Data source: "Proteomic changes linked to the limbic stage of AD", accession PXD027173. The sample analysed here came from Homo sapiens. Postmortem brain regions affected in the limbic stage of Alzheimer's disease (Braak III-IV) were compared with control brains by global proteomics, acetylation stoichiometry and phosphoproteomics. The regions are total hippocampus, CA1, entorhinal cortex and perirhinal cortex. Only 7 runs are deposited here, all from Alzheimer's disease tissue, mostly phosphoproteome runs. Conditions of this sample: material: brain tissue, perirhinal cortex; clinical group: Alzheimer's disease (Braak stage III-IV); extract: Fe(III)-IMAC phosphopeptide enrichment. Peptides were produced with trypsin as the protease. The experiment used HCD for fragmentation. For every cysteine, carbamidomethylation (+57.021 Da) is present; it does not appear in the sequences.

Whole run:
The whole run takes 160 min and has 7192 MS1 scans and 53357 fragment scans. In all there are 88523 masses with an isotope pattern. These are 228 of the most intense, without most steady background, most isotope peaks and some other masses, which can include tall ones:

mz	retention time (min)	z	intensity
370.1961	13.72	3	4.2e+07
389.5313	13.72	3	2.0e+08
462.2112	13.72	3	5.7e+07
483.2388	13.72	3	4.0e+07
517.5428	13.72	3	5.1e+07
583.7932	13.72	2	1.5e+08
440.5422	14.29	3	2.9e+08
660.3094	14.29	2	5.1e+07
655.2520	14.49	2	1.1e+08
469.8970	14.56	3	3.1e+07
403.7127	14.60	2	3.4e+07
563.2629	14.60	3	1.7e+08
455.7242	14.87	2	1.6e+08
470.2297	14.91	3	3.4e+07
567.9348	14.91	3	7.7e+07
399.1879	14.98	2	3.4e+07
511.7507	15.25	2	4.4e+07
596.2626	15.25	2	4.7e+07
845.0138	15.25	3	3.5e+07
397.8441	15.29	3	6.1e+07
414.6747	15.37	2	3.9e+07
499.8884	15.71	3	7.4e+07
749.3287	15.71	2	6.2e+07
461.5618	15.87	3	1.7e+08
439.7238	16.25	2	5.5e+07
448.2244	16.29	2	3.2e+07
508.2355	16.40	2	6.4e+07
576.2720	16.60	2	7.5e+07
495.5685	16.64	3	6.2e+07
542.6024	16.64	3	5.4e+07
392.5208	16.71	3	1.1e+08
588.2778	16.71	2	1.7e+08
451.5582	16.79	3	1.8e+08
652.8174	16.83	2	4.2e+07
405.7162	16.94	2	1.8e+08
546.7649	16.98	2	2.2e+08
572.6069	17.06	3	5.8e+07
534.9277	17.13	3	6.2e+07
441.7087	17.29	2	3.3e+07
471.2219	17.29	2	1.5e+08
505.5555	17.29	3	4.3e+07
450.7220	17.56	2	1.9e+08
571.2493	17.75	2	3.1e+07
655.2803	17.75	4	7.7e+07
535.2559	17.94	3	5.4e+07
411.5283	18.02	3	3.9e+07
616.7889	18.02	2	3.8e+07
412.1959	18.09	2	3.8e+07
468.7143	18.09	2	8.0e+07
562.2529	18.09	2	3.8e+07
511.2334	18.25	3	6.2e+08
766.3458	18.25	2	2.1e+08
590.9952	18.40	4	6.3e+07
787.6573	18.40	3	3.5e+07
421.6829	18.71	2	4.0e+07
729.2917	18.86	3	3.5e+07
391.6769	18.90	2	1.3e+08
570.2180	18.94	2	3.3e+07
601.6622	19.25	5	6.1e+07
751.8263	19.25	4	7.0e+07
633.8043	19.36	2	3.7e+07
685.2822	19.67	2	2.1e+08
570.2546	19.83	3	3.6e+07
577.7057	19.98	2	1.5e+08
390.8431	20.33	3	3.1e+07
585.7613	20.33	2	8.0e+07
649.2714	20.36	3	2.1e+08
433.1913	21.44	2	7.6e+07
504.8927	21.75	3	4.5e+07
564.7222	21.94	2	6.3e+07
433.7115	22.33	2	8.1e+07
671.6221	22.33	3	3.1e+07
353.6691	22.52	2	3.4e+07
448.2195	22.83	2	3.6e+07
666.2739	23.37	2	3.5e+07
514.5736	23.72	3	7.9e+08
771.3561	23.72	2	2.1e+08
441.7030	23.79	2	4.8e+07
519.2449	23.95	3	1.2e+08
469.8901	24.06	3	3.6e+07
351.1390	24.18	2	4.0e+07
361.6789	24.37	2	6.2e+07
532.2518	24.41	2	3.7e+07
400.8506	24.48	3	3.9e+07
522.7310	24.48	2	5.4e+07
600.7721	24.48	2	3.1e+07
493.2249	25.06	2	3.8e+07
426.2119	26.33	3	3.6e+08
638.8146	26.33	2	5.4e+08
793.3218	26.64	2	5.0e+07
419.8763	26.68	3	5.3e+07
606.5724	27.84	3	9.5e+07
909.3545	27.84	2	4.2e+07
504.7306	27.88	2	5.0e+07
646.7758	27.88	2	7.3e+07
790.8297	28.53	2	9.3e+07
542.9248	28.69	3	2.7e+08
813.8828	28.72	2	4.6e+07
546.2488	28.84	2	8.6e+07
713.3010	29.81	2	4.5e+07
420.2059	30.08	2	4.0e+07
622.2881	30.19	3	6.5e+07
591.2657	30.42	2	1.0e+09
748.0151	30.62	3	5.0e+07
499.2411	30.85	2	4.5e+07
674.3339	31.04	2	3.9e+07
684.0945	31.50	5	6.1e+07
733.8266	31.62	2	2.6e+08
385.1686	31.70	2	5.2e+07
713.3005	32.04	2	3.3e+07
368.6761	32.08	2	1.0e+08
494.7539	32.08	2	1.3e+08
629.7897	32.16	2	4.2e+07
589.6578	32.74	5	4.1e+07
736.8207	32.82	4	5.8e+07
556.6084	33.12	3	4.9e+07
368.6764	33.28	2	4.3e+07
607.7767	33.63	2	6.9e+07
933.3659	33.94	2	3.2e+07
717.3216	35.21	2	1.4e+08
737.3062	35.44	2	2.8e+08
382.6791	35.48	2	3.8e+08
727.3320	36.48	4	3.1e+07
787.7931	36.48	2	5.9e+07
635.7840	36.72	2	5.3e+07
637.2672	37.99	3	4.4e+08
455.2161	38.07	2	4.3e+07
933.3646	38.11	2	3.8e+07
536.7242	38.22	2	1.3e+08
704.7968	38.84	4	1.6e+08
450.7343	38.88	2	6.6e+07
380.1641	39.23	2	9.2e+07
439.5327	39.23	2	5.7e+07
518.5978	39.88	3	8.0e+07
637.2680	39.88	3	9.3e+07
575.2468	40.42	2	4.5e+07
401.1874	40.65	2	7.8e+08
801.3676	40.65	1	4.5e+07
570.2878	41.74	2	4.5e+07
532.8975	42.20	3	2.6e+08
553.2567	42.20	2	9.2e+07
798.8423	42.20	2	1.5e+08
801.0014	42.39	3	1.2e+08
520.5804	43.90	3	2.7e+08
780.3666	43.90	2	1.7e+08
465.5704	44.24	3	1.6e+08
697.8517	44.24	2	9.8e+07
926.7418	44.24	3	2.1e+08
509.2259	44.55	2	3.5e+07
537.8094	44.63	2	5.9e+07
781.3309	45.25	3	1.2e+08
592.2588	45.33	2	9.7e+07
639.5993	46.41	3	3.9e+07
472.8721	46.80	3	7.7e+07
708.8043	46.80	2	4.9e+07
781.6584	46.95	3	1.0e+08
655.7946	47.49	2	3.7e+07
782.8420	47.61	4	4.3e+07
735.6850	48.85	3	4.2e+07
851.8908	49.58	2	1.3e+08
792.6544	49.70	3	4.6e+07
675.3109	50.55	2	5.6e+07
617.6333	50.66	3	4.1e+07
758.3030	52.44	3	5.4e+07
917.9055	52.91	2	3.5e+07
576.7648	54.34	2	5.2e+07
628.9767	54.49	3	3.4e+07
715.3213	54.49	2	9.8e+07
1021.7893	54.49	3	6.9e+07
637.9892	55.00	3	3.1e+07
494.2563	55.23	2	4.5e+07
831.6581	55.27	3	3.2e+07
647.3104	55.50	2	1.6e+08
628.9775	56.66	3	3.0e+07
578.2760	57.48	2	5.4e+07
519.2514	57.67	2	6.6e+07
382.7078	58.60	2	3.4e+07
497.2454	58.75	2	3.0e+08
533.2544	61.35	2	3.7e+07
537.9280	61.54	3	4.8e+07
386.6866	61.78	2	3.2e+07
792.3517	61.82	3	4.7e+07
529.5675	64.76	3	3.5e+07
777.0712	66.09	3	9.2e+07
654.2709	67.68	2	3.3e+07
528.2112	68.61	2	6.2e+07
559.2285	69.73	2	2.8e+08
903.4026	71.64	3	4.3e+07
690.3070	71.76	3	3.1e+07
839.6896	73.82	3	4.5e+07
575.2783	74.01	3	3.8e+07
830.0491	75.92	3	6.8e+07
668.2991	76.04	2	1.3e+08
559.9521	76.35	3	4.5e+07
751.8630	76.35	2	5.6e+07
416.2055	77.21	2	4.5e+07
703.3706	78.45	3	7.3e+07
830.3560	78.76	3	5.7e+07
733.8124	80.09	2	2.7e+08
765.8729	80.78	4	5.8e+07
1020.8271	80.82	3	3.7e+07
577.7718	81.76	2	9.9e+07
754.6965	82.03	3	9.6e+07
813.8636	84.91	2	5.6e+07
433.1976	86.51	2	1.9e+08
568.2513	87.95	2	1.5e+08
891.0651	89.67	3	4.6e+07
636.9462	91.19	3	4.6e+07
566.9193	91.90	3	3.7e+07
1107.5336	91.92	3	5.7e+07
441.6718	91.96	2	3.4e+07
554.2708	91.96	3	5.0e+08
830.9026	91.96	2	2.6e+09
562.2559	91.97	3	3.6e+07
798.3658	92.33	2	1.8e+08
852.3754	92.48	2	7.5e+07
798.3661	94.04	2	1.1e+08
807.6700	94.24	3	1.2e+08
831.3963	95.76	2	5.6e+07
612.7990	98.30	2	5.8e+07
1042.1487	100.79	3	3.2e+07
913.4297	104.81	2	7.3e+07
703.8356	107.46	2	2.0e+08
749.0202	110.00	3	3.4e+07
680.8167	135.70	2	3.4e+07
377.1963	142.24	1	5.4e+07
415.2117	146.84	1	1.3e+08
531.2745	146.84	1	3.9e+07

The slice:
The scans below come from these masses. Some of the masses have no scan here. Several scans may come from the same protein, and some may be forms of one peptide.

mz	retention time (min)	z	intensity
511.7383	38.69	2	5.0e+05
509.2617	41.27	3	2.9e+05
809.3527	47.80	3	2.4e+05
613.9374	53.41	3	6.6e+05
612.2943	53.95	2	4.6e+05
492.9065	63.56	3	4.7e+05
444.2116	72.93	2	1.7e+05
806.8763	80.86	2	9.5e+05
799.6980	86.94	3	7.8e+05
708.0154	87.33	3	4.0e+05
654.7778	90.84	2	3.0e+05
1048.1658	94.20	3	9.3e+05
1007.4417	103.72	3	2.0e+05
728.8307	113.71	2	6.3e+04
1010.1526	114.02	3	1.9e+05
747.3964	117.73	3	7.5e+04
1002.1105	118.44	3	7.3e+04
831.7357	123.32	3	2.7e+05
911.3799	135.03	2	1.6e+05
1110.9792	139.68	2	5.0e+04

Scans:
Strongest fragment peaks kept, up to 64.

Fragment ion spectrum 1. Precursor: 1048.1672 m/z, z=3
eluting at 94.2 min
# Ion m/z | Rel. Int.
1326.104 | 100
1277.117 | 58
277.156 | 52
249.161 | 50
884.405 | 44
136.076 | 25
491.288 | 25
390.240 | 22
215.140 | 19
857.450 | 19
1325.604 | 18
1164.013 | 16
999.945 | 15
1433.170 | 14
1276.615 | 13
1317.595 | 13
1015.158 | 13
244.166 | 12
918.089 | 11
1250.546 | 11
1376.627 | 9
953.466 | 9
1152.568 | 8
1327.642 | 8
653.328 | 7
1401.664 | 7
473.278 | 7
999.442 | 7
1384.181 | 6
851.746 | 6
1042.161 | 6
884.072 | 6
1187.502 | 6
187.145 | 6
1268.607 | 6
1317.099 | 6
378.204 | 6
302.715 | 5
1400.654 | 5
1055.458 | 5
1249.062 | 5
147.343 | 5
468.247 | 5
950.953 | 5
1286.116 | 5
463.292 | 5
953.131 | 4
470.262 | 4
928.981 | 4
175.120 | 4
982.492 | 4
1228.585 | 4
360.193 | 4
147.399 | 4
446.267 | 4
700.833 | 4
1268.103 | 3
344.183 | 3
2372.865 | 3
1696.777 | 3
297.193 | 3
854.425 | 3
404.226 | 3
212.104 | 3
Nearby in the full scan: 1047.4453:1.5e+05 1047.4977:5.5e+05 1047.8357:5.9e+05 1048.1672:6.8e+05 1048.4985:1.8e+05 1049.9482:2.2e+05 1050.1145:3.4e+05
Shortlist: {"YILTPGGLAEQPGQ[+0.9840]AEHQPES[+79.9663]PLNETQR picked at isotope +1": "50%", "YILTPGGLAEQPGQAEHQ[+0.9840]PES[+79.9663]PLNETQR picked at isotope +1": "35%", "YILTPGGLAEQ[+0.9840]PGQAEHQPES[+79.9663]PLNETQR picked at isotope +1": "5%"}
Protein: Tyrosine-protein kinase receptor TYRO3 (TYRO3, Q06418)
What each peak is, taking the likeliest candidate: 175.120 (y1), 404.226 (y3), 857.450 (y7), 1250.546 (y10), 999.945 (y17^2+), 1164.013 (y20^2+), 1249.062 (y22^2+), 1326.104 (y24^2+), 1376.627 (y25^2+), 918.089 (y25^3+), 1433.170 (y26^2+), 277.156 (b2), 390.240 (b3), 491.288 (b4), 1152.568 (y10-H3PO4), 950.953 (y17-H3PO4^2+), 1055.458 (y18-NH3^2+), 1228.585 (y23-H3PO4^2+), 1277.117 (y24-H3PO4^2+), 1317.099 (y24-H2O^2+), 1317.595 (y24-NH3^2+), 1327.642 (y25-H3PO4^2+), 1384.181 (y26-H3PO4^2+), 473.278 (b4-H2O), 249.161 (a2), 463.292 (a4), 1015.158 (p-H3PO4^3+), 1042.161 (p-NH3^3+), 187.145 (int LT-CO), 212.104 (int PGG), 215.140 (int LT), 136.076 (Y immonium)

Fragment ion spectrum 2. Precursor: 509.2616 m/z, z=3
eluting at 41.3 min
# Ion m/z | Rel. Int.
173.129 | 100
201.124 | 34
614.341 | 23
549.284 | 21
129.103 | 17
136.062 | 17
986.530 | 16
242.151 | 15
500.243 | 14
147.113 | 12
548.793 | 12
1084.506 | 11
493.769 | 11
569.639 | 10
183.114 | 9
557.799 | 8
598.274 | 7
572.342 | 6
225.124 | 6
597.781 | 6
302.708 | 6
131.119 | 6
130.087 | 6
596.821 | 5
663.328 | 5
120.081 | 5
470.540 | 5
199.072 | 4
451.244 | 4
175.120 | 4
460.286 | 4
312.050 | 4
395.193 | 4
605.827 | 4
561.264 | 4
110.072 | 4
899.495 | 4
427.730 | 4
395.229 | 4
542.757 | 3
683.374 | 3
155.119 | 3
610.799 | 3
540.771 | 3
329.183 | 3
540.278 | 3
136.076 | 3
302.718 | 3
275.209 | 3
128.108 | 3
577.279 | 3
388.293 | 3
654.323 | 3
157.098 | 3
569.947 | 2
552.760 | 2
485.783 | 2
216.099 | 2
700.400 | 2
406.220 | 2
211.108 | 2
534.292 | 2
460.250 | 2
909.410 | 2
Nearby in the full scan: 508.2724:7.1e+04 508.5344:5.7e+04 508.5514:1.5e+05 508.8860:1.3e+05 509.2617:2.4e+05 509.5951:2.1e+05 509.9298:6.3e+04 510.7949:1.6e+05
Shortlist: {"SIIQSAQQDS[+79.9663]IKK": "99%"}
Protein: Stalled ribosome sensor GCN1 (GCN1, Q92616)
What each peak is: 147.113 (y1), 275.209 (y2), 388.293 (y3), 1084.506 (y9), 542.757 (y9^2+), 663.328 (y11^2+), 201.124 (b2), 129.103 (y1-H2O), 130.087 (y1-NH3), 572.342 (y5-H3PO4), 700.400 (y6-H3PO4), 909.410 (y7-NH3), 899.495 (y8-H3PO4), 986.530 (y9-H3PO4), 493.769 (y9-H3PO4^2+), 557.799 (y10-H3PO4^2+), 597.781 (y10-H2O^2+), 598.274 (y10-NH3^2+), 614.341 (y11-H3PO4^2+), 654.323 (y11-H2O^2+), 183.114 (b2-H2O), 173.129 (a2), 216.099 (int QS), 242.151 (int IQ), 329.183 (int IQS)

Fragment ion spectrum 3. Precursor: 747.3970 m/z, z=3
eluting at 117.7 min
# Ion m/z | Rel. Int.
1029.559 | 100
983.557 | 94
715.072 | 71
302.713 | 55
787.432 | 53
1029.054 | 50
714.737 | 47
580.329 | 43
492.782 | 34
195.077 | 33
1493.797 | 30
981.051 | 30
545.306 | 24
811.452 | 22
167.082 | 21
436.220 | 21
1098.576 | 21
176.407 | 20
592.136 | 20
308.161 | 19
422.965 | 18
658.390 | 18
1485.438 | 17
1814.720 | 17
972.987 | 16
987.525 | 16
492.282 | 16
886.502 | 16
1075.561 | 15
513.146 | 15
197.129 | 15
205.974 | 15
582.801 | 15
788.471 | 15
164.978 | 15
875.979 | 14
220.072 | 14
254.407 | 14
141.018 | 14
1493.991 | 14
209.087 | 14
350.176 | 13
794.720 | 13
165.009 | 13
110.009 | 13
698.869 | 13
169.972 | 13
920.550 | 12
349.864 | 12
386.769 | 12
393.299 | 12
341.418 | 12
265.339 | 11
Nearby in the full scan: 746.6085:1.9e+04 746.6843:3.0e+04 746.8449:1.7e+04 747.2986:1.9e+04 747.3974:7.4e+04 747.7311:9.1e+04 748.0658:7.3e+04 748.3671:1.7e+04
Shortlist: {"IS[+79.9663]PIQKPQGLDPVEILQER": "99%"}
Protein: SWI/SNF-related matrix-associated actin-dependent regulator of chromatin subfamily A member 2 (SMARCA2, P51531)
What each peak is: 545.306 (y4), 658.390 (y5), 787.432 (y6), 886.502 (y7), 983.557 (y8), 492.282 (y8^2+), 1098.576 (y9), 1493.797 (y13), 811.452 (y14^2+), 580.329 (b11-H3PO4^2+), 714.737 (p-H3PO4^3+), 715.072 (p-H3PO4^3+ 13C)

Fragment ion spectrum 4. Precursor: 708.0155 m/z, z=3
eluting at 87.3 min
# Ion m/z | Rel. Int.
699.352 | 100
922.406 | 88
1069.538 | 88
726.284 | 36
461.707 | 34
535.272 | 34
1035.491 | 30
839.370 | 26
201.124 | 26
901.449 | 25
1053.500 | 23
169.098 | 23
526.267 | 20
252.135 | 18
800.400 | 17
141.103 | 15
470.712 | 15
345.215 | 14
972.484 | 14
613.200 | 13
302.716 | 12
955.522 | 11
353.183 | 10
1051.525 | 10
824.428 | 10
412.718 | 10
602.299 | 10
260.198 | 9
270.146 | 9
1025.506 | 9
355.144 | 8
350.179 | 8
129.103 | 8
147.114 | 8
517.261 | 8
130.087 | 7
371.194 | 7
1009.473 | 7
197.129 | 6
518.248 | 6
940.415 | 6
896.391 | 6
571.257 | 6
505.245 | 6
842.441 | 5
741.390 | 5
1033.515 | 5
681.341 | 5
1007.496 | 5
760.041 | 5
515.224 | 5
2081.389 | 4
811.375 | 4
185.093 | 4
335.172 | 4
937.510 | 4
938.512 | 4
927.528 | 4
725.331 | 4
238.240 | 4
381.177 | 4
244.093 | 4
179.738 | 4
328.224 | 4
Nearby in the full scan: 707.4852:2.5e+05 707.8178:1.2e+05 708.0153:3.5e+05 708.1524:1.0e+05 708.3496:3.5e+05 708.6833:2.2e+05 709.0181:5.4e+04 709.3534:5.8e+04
Shortlist: {"RSS[+79.9663]SDLITLPATTPPCPTK": "35%", "RS[+79.9663]SSDLITLPATTPPCPTK": "30%", "RSSS[+79.9663]DLITLPATTPPCPTK": "30%"}
Protein: SH3 and PX domain-containing protein 2A (SH3PXD2A, Q5TCZ1)
What each peak is, taking the likeliest candidate: 147.114 (y1), 345.215 (y3), 505.245 (y4), 602.299 (y5), 699.352 (y6), 350.179 (y6^2+), 800.400 (y7), 901.449 (y8), 972.484 (y9), 1069.538 (y10), 535.272 (y10^2+), 613.200 (b5), 726.284 (b6), 839.370 (b7), 940.415 (b8), 470.712 (b8^2+), 1053.500 (b9), 129.103 (y1-H2O), 130.087 (y1-NH3), 681.341 (y6-H2O), 1051.525 (y10-H2O), 526.267 (y10-H2O^2+), 515.224 (b5-H3PO4), 741.390 (b7-H3PO4), 842.441 (b8-H3PO4), 922.406 (b8-H2O), 461.707 (b8-H2O^2+), 955.522 (b9-H3PO4), 1035.491 (b9-H2O), 518.248 (b9-H2O^2+), 811.375 (a7), 1025.506 (a9), 141.103 (int PA-CO), 169.098 (int PA), 252.135 (int PAT-H2O), 270.146 (int PAT), 328.224 (int LIT), 355.144 (int PPC), 371.194 (int PATT)

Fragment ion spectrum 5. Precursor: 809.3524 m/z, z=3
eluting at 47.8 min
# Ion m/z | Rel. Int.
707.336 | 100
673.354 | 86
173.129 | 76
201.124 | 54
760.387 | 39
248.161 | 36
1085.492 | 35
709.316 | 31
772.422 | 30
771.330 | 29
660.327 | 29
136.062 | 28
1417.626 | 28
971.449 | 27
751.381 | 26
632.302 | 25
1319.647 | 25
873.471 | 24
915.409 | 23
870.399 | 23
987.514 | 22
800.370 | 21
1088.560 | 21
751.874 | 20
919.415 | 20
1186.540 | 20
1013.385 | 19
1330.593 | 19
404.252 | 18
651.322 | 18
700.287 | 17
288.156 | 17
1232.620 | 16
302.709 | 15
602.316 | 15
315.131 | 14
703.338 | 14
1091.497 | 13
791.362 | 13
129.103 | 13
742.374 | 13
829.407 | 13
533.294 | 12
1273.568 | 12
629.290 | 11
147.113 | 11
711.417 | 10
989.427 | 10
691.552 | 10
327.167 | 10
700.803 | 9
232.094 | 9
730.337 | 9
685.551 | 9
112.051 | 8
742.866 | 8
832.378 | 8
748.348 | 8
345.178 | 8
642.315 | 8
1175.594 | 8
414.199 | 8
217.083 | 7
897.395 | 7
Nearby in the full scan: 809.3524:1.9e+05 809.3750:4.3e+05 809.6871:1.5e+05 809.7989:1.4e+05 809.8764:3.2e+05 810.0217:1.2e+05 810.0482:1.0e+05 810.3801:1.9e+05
Shortlist: {"GSKS[+79.9663]EDSELPPQTASEAPSEGSR": "35%", "GSKSEDS[+79.9663]ELPPQTASEAPSEGSR": "30%", "GS[+79.9663]KSEDSELPPQTASEAPSEGSR": "25%"}
Protein: SH3 and PX domain-containing protein 2A (SH3PXD2A, Q5TCZ1)
What each peak is, taking the likeliest candidate: 632.302 (y6), 703.338 (y7), 832.378 (y8), 919.415 (y9), 1091.497 (y11), 707.336 (y14^2+), 1013.385 (b9), 915.409 (b9-H3PO4)

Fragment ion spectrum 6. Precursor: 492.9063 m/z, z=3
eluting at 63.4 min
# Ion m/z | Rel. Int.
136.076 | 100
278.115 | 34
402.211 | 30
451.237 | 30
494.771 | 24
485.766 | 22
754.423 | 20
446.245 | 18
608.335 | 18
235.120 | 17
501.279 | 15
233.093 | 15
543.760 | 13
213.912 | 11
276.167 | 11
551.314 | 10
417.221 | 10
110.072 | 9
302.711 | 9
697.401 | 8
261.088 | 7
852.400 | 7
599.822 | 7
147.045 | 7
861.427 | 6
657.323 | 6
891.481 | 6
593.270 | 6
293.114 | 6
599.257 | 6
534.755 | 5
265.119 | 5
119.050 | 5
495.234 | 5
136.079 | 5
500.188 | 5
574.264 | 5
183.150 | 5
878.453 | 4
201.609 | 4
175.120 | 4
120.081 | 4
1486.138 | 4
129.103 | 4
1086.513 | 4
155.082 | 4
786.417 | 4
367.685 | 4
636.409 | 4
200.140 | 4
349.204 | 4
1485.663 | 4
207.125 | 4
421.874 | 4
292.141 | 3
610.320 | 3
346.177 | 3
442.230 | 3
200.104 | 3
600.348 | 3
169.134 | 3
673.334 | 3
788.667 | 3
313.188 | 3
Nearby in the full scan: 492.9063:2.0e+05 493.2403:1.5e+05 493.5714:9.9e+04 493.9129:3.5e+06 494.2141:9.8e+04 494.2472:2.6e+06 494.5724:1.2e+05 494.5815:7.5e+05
Shortlist: {"YNIPHGPVVGS[+79.9663]TR": "98%"}
Protein: Emerin (EMD, P50402)
What each peak is: 175.120 (y1), 276.167 (y2), 500.188 (y4), 599.257 (y5), 852.400 (y8), 495.234 (y9^2+), 1086.513 (y10), 543.760 (y10^2+), 657.323 (y12^2+), 278.115 (b2), 878.453 (b8), 402.211 (y4-H3PO4), 201.609 (y4-H3PO4^2+), 501.279 (y5-H3PO4), 600.348 (y6-H3PO4), 697.401 (y7-H3PO4), 349.204 (y7-H3PO4^2+), 754.423 (y8-H3PO4), 891.481 (y9-H3PO4), 446.245 (y9-H3PO4^2+), 494.771 (y10-H3PO4^2+), 534.755 (y10-H2O^2+), 551.314 (y11-H3PO4^2+), 608.335 (y12-H3PO4^2+), 261.088 (b2-NH3), 861.427 (b8-NH3), 155.082 (int GP), 207.125 (int PH-CO), 235.120 (int PH), 292.141 (int PHG), 110.072 (H immonium), 136.076 (Y immonium)

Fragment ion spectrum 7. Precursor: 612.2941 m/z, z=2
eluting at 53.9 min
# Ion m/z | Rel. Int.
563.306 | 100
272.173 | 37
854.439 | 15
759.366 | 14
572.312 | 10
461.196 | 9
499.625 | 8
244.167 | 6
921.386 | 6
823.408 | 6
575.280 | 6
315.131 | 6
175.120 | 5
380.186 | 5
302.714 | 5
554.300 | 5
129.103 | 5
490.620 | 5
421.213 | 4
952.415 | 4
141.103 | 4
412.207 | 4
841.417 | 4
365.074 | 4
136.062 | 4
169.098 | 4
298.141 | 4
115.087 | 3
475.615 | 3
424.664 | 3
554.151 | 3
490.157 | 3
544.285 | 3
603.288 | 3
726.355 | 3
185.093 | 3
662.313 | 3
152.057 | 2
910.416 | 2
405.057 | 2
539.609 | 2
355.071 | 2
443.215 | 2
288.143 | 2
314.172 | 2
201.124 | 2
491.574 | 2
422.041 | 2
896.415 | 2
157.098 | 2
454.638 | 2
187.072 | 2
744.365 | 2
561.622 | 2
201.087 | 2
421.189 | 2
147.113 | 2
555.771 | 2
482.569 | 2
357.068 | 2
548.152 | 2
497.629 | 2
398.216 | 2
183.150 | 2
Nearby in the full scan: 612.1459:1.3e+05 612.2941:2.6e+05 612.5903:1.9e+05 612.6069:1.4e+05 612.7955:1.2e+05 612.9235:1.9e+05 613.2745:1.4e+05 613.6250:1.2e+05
Shortlist: {"[+42.0106]-ASLEVSRS[+79.9663]PR": "95%"}
Protein: Dolichol-phosphate mannosyltransferase subunit 1 (DPM1, O60762)
What each peak is: 175.120 (y1), 272.173 (y2), 910.416 (y7), 555.771 (y9^2+), 201.087 (b2), 314.172 (b3), 443.215 (b4), 952.415 (b8), 854.439 (b8-H3PO4), 563.306 (p-H3PO4^2+), 603.288 (p-H2O^2+), 201.124 (int SL)

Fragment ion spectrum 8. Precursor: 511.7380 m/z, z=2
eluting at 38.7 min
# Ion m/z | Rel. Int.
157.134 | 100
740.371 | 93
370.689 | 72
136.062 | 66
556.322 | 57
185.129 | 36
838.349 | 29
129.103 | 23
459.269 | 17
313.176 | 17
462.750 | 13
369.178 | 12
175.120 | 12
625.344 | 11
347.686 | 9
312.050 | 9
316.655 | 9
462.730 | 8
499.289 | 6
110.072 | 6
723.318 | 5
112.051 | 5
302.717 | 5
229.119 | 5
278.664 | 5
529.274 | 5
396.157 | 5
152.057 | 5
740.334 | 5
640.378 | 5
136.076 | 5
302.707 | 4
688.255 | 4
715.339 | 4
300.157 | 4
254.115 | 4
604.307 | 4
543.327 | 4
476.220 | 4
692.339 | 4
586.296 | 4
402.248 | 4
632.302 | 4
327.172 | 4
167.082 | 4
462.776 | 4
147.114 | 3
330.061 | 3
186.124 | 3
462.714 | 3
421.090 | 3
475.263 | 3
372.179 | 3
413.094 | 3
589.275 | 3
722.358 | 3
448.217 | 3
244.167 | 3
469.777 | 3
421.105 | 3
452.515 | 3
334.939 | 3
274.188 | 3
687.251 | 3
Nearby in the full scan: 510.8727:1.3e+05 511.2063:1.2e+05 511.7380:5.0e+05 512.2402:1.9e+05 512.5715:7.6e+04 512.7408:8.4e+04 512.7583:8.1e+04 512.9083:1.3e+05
Shortlist: {"AIDS[+79.9663]PGGAVR": "99%"}
Protein: PH domain leucine-rich repeat-containing protein phosphatase 1 (PHLPP1, O60346)
What each peak is: 175.120 (y1), 274.188 (y2), 402.248 (y4), 459.269 (y5), 556.322 (y6), 278.664 (y6^2+), 723.318 (y7), 838.349 (y8), 476.220 (y9^2+), 185.129 (b2), 300.157 (b3), 625.344 (y7-H3PO4), 313.176 (y7-H3PO4^2+), 740.371 (y8-H3PO4), 370.689 (y8-H3PO4^2+), 369.178 (b4-H3PO4), 157.134 (a2), 462.750 (p-H3PO4^2+), 229.119 (int ID)

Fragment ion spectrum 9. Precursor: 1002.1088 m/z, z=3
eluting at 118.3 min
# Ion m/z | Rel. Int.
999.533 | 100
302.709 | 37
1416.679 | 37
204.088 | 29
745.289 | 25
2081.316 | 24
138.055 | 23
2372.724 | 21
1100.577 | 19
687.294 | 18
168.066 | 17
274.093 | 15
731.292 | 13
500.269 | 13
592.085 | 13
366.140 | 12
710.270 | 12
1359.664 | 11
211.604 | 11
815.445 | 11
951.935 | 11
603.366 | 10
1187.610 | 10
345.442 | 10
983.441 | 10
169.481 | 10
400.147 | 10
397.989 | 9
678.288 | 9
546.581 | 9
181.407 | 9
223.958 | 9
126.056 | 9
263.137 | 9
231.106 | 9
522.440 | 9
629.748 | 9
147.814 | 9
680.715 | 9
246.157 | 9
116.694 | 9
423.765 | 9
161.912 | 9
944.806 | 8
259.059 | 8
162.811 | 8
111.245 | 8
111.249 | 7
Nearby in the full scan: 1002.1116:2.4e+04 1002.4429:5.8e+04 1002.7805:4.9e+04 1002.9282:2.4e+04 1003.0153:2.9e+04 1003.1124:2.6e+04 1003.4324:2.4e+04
Shortlist: {"DMPHPLAGS[+79.9663]SSEEAVGGDSTPSPDLLMAR": "35%", "DMPHPLAGSS[+79.9663]SEEAVGGDSTPSPDLLMAR": "25%", "DMPHPLAGSSS[+79.9663]EEAVGGDSTPSPDLLMAR": "25%"}
Protein: Sorting nexin-30 (SNX30, Q5VWJ9)
What each peak is, taking the likeliest candidate: 246.157 (y2), 603.366 (y5), 815.445 (y7), 999.533 (y9), 500.269 (y9^2+), 1100.577 (y10), 1187.610 (y11), 1359.664 (y13), 1416.679 (y14), 745.289 (b14^2+)

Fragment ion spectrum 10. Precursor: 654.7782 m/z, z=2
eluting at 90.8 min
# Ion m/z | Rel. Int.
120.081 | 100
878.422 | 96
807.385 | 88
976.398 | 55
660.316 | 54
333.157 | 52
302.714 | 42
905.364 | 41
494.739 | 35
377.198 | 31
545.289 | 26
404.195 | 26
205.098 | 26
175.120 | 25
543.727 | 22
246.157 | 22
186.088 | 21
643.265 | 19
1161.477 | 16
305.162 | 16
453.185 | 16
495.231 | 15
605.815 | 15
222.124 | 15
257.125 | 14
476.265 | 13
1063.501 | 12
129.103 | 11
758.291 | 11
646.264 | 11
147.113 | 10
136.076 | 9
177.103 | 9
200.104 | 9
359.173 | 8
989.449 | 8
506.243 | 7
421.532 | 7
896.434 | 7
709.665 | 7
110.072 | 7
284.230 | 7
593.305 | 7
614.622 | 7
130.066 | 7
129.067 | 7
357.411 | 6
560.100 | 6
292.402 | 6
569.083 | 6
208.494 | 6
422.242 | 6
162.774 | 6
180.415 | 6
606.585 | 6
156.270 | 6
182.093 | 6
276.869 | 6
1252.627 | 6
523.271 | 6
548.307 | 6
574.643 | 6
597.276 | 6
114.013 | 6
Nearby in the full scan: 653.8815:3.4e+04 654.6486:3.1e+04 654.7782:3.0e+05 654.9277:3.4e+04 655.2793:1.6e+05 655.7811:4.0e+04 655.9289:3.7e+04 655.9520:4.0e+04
Shortlist: {"FGQAFDS[+79.9663]VMAR": "99%"}
Protein: Tyrosine-protein kinase receptor TYRO3 (TYRO3, Q06418)
What each peak is: 175.120 (y1), 246.157 (y2), 377.198 (y3), 476.265 (y4), 643.265 (y5), 758.291 (y6), 905.364 (y7), 453.185 (y7^2+), 976.398 (y8), 1161.477 (y10), 205.098 (b2), 333.157 (b3), 404.195 (b4), 545.289 (y5-H3PO4), 660.316 (y6-H3PO4), 807.385 (y7-H3PO4), 878.422 (y8-H3PO4), 543.727 (y9-H2O^2+), 1063.501 (y10-H3PO4), 177.103 (a2), 305.162 (a3), 646.264 (p-NH3^2+), 186.088 (int GQ), 200.104 (int QA), 257.125 (int GQA), 120.081 (F immonium)

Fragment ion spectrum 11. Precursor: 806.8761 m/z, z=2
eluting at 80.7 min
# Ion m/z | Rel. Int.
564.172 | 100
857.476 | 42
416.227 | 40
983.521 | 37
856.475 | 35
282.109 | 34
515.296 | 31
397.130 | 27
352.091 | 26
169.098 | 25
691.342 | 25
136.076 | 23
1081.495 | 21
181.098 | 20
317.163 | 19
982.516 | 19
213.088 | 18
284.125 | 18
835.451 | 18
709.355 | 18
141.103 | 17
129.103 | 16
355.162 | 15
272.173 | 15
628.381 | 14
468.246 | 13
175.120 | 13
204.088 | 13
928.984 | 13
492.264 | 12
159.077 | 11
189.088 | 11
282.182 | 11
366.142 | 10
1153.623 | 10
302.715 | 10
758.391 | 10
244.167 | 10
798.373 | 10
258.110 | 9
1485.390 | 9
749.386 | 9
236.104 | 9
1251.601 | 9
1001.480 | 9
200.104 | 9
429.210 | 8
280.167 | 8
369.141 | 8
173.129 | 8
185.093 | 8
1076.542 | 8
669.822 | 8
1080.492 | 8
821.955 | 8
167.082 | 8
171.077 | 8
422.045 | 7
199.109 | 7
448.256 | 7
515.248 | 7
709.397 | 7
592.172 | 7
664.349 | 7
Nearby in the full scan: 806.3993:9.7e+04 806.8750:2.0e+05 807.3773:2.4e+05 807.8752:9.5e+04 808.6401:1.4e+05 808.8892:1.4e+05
Shortlist: {"TSSSGLGS[+79.9663]PMIVGSPR": "98%"}
Protein: Myeloid-associated differentiation marker (MYADM, Q96S97)
What each peak is: 175.120 (y1), 272.173 (y2), 416.227 (y4), 515.296 (y5), 628.381 (y6), 856.475 (y8), 1080.492 (y10), 189.088 (b2), 982.516 (y10-H3PO4), 171.077 (b2-H2O), 258.110 (b3-H2O), 515.248 (b6-H2O)

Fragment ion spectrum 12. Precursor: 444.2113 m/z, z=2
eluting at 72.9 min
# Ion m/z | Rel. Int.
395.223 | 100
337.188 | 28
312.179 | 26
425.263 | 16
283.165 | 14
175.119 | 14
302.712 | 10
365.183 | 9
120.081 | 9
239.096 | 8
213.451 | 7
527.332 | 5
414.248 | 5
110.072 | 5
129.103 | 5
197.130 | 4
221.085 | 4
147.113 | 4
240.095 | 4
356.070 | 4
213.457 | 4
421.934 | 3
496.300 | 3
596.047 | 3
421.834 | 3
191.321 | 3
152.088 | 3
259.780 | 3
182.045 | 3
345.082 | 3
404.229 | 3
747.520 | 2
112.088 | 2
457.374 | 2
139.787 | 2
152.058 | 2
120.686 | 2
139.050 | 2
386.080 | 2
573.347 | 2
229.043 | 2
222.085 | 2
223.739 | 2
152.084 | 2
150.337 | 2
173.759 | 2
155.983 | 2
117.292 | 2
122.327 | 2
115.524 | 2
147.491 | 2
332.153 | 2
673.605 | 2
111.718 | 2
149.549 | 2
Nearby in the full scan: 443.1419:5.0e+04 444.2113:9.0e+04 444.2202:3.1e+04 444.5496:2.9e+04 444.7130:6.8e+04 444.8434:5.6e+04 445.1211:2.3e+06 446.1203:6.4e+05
Shortlist: {"[-17.0265]-QLS[+79.9663]ALHR": "75%"}
Protein: Large ribosomal subunit protein eL15 (RPL15, P61313), if the peptide is right
What each peak is: 175.119 (y1), 312.179 (y2), 425.263 (y3), 496.300 (y4), 332.153 (y5^2+), 283.165 (y5-H3PO4^2+), 365.183 (b4-H3PO4), 197.130 (a2), 395.223 (p-H3PO4^2+), 110.072 (H immonium), 112.088 (R-NH3 immonium)

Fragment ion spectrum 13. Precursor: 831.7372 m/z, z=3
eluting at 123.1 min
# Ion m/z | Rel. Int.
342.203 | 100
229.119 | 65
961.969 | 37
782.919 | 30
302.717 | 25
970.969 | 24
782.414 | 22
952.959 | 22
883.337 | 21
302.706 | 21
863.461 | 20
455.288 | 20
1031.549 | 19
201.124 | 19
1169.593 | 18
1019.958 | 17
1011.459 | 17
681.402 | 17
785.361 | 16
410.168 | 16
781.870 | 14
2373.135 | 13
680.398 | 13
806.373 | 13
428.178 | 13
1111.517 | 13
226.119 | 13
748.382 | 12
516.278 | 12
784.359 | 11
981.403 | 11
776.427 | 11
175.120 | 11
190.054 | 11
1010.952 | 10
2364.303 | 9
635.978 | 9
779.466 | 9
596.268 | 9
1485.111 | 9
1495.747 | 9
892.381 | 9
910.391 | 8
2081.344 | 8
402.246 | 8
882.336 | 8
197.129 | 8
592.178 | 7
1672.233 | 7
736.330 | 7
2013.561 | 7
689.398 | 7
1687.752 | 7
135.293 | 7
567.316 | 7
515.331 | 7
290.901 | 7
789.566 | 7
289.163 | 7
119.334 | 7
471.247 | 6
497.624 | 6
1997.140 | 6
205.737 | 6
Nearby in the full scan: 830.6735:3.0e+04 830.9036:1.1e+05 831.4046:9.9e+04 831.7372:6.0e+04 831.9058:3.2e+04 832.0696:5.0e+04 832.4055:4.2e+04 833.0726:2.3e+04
Shortlist: {"DLILPN[+0.9840]GGTPAGT[+79.9663]SSPASSSSLLNR": "90%"}
Protein: Sorting nexin-30 (SNX30, Q5VWJ9)
What each peak is: 175.120 (y1), 289.163 (y2), 402.246 (y3), 515.331 (y4), 689.398 (y6), 776.427 (y7), 863.461 (y8), 1031.549 (y10), 516.278 (y10^2+), 806.373 (y16^2+), 1019.958 (y21^2+), 229.119 (b2), 342.203 (b3), 455.288 (b4), 970.969 (y21-H3PO4^2+), 1010.952 (y21-H2O^2+), 201.124 (a2), 226.119 (int PAG), 428.178 (int PN[+0.9840]GGT), 1011.459 (y21-H2O^2+ 13C)

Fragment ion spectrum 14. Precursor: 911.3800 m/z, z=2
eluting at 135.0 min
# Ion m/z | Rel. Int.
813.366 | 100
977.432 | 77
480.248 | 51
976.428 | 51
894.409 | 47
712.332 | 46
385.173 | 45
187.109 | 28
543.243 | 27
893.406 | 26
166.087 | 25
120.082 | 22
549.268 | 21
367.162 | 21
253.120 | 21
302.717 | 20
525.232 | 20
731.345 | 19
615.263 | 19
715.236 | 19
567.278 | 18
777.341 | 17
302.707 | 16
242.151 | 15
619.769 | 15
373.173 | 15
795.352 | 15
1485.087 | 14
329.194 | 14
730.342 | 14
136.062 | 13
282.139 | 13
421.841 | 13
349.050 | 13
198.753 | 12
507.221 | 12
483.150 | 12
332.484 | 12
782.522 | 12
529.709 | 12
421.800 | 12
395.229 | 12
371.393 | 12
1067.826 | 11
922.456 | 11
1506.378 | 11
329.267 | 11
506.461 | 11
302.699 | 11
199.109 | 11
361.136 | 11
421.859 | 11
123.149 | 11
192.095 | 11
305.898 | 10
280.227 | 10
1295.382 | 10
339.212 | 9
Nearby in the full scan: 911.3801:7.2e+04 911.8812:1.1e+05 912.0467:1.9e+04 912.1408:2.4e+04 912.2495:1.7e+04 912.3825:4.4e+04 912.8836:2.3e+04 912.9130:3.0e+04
Shortlist: {"SS[+79.9663]LDLSYYPTSSSTSF": "55%", "S[+79.9663]SLDLSYYPTSSSTSF": "35%"}
Protein: Emerin (EMD, P50402)
What each peak is, taking the likeliest candidate: 166.087 (y1), 253.120 (y2), 615.263 (y6), 813.366 (y8), 976.428 (y9), 483.150 (b4), 795.352 (y8-H2O), 385.173 (b4-H3PO4), 373.173 (int PTSS), 525.232 (int YYPT), 120.082 (F immonium)

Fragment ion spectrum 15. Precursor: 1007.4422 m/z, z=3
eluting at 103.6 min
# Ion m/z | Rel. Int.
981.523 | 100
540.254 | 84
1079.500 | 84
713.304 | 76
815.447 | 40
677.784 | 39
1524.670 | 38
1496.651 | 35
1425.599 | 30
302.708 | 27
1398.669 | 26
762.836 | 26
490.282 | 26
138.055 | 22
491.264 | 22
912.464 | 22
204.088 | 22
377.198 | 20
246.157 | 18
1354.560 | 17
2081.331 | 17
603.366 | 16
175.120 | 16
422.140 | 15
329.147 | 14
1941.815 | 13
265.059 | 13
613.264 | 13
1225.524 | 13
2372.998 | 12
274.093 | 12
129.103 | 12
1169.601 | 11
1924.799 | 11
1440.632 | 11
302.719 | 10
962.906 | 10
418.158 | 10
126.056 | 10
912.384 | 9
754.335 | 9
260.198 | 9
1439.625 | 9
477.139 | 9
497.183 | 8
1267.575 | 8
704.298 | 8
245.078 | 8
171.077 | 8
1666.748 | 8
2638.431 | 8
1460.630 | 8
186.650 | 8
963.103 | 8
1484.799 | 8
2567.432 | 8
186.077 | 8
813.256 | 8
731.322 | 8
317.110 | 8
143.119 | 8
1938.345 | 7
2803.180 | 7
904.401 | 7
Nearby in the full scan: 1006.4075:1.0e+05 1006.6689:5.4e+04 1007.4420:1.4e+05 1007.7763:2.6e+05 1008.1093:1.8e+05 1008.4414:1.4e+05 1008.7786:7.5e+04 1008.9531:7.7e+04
Shortlist: {"DM[+15.9949]PHPLAGSSSEEAVGGDSTPS[+79.9663]PDLLMAR": "99%"}
Protein: Sorting nexin-30 (SNX30, Q5VWJ9)
What each peak is: 175.120 (y1), 246.157 (y2), 377.198 (y3), 490.282 (y4), 603.366 (y5), 815.447 (y7), 1079.500 (y9), 540.254 (y9^2+), 1267.575 (y11), 1439.625 (y13), 1496.651 (y14), 1666.748 (y16), 497.183 (b4), 1225.524 (b12), 613.264 (b12^2+), 1354.560 (b13), 677.784 (b13^2+), 1425.599 (b14), 713.304 (b14^2+), 1524.670 (b15), 762.836 (b15^2+), 1941.815 (b20), 981.523 (y9-H3PO4), 491.264 (y9-H3PO4^2+), 1169.601 (y11-H3PO4), 1398.669 (y14-H3PO4), 904.401 (b9-H2O), 704.298 (b14-H2O^2+), 265.059 (int PS[+79.9663]), 317.110 (int GGDS), 329.147 (int VGGD), 477.139 (int PS[+79.9663]PD), 1440.632 (y13 13C)

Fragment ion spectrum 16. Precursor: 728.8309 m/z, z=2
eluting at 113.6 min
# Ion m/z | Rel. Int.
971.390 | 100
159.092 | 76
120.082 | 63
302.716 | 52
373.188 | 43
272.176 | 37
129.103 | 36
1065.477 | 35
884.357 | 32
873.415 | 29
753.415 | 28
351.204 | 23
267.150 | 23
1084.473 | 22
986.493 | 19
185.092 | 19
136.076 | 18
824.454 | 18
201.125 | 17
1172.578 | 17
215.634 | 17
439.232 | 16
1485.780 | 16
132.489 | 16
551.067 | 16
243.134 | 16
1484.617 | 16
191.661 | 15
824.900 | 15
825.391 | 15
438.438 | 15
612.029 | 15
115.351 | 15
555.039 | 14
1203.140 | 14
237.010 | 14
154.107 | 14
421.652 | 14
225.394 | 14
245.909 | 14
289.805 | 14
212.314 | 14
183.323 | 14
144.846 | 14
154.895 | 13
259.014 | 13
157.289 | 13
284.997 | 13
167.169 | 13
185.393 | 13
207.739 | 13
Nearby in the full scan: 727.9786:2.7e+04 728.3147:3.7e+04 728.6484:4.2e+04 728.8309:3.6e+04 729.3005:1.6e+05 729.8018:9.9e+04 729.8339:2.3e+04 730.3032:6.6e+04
Shortlist: {"SVWLSSWAES[+79.9663]PK": "75%"}
Protein: SH3 and PX domain-containing protein 2A (SH3PXD2A, Q5TCZ1), if the peptide is right
What each peak is: 884.357 (y7), 971.390 (y8), 1084.473 (y9), 373.188 (b3), 129.103 (y1-H2O), 873.415 (y8-H3PO4), 986.493 (y9-H3PO4), 1172.578 (y10-H3PO4), 159.092 (W immonium)

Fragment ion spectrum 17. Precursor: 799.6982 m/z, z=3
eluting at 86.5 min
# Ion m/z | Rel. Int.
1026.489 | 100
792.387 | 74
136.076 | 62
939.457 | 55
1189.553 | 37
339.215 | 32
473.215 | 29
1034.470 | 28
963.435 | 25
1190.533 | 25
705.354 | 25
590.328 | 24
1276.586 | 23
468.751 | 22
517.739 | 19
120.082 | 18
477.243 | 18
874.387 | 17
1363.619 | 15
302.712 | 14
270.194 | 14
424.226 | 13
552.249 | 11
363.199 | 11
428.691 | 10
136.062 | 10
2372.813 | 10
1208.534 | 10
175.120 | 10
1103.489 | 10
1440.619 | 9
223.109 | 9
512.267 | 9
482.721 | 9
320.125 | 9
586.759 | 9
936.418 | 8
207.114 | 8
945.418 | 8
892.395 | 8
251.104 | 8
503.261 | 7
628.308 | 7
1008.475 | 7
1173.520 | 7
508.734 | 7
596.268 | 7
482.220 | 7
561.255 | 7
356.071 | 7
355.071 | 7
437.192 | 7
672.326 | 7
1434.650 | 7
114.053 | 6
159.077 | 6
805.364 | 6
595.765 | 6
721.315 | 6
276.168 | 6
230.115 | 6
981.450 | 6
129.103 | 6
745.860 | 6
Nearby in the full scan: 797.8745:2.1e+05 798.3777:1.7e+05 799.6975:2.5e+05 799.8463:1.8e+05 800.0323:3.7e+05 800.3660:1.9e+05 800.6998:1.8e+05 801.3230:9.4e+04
Shortlist: {"RLS[+79.9663]PPSSSAASSYSFSDLNSTR": "98%"}
Protein: Emerin (EMD, P50402)
What each peak is: 175.120 (y1), 276.168 (y2), 363.199 (y3), 477.243 (y4), 590.328 (y5), 705.354 (y6), 792.387 (y7), 939.457 (y8), 1026.489 (y9), 1189.553 (y10), 1276.586 (y11), 1363.619 (y12), 1434.650 (y13), 270.194 (b2), 437.192 (b3), 805.364 (b7), 892.395 (b8), 963.435 (b9), 482.220 (b9^2+), 1034.470 (b10), 517.739 (b10^2+), 561.255 (b11^2+), 1208.534 (b12), 1008.475 (y9-H2O), 339.215 (b3-H3PO4), 874.387 (b8-H2O), 945.418 (b9-H2O), 473.215 (b9-H2O^2+), 468.751 (b10-H3PO4^2+), 508.734 (b10-H2O^2+), 1103.489 (b11-H2O), 512.267 (b11-H3PO4^2+), 552.249 (b11-H2O^2+), 1190.533 (b12-H2O), 595.765 (b12-H2O^2+), 1440.619 (b14-H2O), 159.077 (int SA), 223.109 (int SY-CO), 230.115 (int SAA), 251.104 (int SY), 120.082 (F immonium), 136.076 (Y immonium), 596.268 (b12-H2O^2+ 13C)

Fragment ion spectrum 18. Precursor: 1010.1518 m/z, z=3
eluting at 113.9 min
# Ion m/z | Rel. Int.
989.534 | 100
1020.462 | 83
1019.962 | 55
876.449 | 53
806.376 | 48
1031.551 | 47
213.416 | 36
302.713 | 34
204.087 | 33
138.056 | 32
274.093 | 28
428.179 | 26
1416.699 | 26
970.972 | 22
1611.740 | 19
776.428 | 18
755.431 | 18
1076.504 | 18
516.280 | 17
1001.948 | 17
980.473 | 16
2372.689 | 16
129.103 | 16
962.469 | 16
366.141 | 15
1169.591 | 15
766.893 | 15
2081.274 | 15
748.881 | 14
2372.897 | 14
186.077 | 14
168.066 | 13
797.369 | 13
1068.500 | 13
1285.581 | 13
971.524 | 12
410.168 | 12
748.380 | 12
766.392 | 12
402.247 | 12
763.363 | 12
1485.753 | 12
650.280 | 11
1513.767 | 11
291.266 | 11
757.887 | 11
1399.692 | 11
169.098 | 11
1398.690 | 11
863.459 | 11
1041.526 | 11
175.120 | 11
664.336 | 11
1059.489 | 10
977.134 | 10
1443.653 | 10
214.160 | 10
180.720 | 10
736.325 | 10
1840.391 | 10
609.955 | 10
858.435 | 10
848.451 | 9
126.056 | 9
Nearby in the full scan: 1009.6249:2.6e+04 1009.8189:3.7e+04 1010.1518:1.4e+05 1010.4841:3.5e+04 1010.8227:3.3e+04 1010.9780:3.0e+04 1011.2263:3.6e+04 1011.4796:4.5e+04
Shortlist: {"SFGDKDLILPN[+0.9840]GGTPAGTS[+79.9663]SPASSSSLLNR picked at isotope +1": "90%"}
Protein: Sorting nexin-30 (SNX30, Q5VWJ9)
What each peak is: 175.120 (y1), 402.247 (y3), 776.428 (y7), 863.459 (y8), 1031.551 (y10), 516.280 (y10^2+), 1285.581 (y12), 1443.653 (y14), 1611.740 (y16), 806.376 (y16^2+), 1019.962 (y21^2+), 1076.504 (y22^2+), 650.280 (b6), 763.363 (b7), 876.449 (b8), 989.534 (b9), 1416.699 (b14), 1513.767 (b15), 797.369 (y16-H2O^2+), 970.972 (y21-H3PO4^2+), 858.435 (b8-H2O), 971.524 (b9-H2O), 1398.690 (b14-H2O), 748.380 (b15-H2O^2+), 848.451 (a8), 1485.753 (a15), 169.098 (int PA), 428.179 (int PN[+0.9840]GGT), 748.881 (b15-H2O^2+ 13C), 1020.462 (y21^2+ 13C), 1399.692 (b14-H2O 13C)

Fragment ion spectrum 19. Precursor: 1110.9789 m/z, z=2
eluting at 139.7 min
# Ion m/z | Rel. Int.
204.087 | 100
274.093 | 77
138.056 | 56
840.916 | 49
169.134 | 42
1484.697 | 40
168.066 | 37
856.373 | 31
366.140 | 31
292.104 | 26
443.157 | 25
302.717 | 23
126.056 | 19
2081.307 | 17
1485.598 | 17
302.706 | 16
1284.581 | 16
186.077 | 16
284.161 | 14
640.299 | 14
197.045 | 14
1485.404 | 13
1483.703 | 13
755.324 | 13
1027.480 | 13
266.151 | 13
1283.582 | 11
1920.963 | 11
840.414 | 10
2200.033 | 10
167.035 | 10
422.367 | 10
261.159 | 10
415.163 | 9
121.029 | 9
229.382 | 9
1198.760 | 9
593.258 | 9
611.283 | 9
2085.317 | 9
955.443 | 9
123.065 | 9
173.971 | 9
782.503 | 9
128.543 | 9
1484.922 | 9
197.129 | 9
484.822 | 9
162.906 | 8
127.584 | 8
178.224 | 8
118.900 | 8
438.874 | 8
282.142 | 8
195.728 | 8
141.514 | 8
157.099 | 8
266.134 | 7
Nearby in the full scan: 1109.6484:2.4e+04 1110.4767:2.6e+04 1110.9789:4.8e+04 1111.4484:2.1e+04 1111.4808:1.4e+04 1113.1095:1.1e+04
Shortlist: no confident match

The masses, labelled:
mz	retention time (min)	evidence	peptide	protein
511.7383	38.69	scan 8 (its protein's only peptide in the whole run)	AIDS[+79.9663]PGGAVR	PHLPP1 (rests on one peptide)
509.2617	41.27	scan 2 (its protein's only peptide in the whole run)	SIIQSAQQDS[+79.9663]IKK	GCN1 (rests on one peptide)
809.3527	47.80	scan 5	GSKS[+79.9663]EDSELPPQTASEAPSEGSR (site uncertain)	SH3PXD2A
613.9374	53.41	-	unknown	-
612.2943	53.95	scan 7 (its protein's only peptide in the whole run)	[+42.0106]-ASLEVSRS[+79.9663]PR	DPM1 (rests on one peptide)
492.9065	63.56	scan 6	YNIPHGPVVGS[+79.9663]TR	EMD
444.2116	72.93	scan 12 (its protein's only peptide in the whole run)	[-17.0265]-QLS[+79.9663]ALHR (uncertain)	RPL15, if the peptide is right (rests on one peptide)
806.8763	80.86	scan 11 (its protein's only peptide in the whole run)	TSSSGLGS[+79.9663]PMIVGSPR	MYADM (rests on one peptide)
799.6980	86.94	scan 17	RLS[+79.9663]PPSSSAASSYSFSDLNSTR	EMD
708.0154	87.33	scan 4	RSS[+79.9663]SDLITLPATTPPCPTK (site uncertain)	SH3PXD2A
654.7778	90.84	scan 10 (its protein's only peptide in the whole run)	FGQAFDS[+79.9663]VMAR	TYRO3 (rests on one peptide)
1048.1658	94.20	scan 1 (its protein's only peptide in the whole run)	YILTPGGLAEQPGQ[+0.9840]AEHQPES[+79.9663]PLNETQR picked at isotope +1 (uncertain)	TYRO3 (rests on one peptide)
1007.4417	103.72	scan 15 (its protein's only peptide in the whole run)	DM[+15.9949]PHPLAGSSSEEAVGGDSTPS[+79.9663]PDLLMAR	SNX30 (rests on one peptide)
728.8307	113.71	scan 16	SVWLSSWAES[+79.9663]PK (uncertain)	SH3PXD2A, if the peptide is right
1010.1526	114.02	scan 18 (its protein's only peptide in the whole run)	SFGDKDLILPN[+0.9840]GGTPAGTS[+79.9663]SPASSSSLLNR picked at isotope +1	SNX30 (rests on one peptide)
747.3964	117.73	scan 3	IS[+79.9663]PIQKPQGLDPVEILQER	SMARCA2
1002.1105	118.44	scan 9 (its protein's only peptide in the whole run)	DMPHPLAGS[+79.9663]SSEEAVGGDSTPSPDLLMAR (site uncertain)	SNX30 (rests on one peptide)
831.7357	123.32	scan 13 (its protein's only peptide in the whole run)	DLILPN[+0.9840]GGTPAGT[+79.9663]SSPASSSSLLNR	SNX30 (rests on one peptide)
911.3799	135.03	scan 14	SS[+79.9663]LDLSYYPTSSSTSF (site uncertain)	EMD
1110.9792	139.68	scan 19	unknown	-

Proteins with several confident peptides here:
- Scans 1 and 10: 2 peptides of Tyrosine-protein kinase receptor TYRO3 (TYRO3, Q06418). These scans cover residues 460-470 and 849-876 of its 890 residues.
- Scans 4 and 5: 2 peptides of SH3 and PX domain-containing protein 2A (SH3PXD2A, Q5TCZ1). These scans cover residues 794-835 of its 1133 residues. Scan 16 may belong here too.
- Scans 6, 14 and 17: 3 peptides of Emerin (EMD, P50402). These scans cover residues 19-31, 47-68 and 175-190 of its 254 residues.
- Scans 9, 13, 15 and 18: 3 peptides of Sorting nexin-30 (SNX30, Q5VWJ9). These scans cover residues 19-77 of its 437 residues.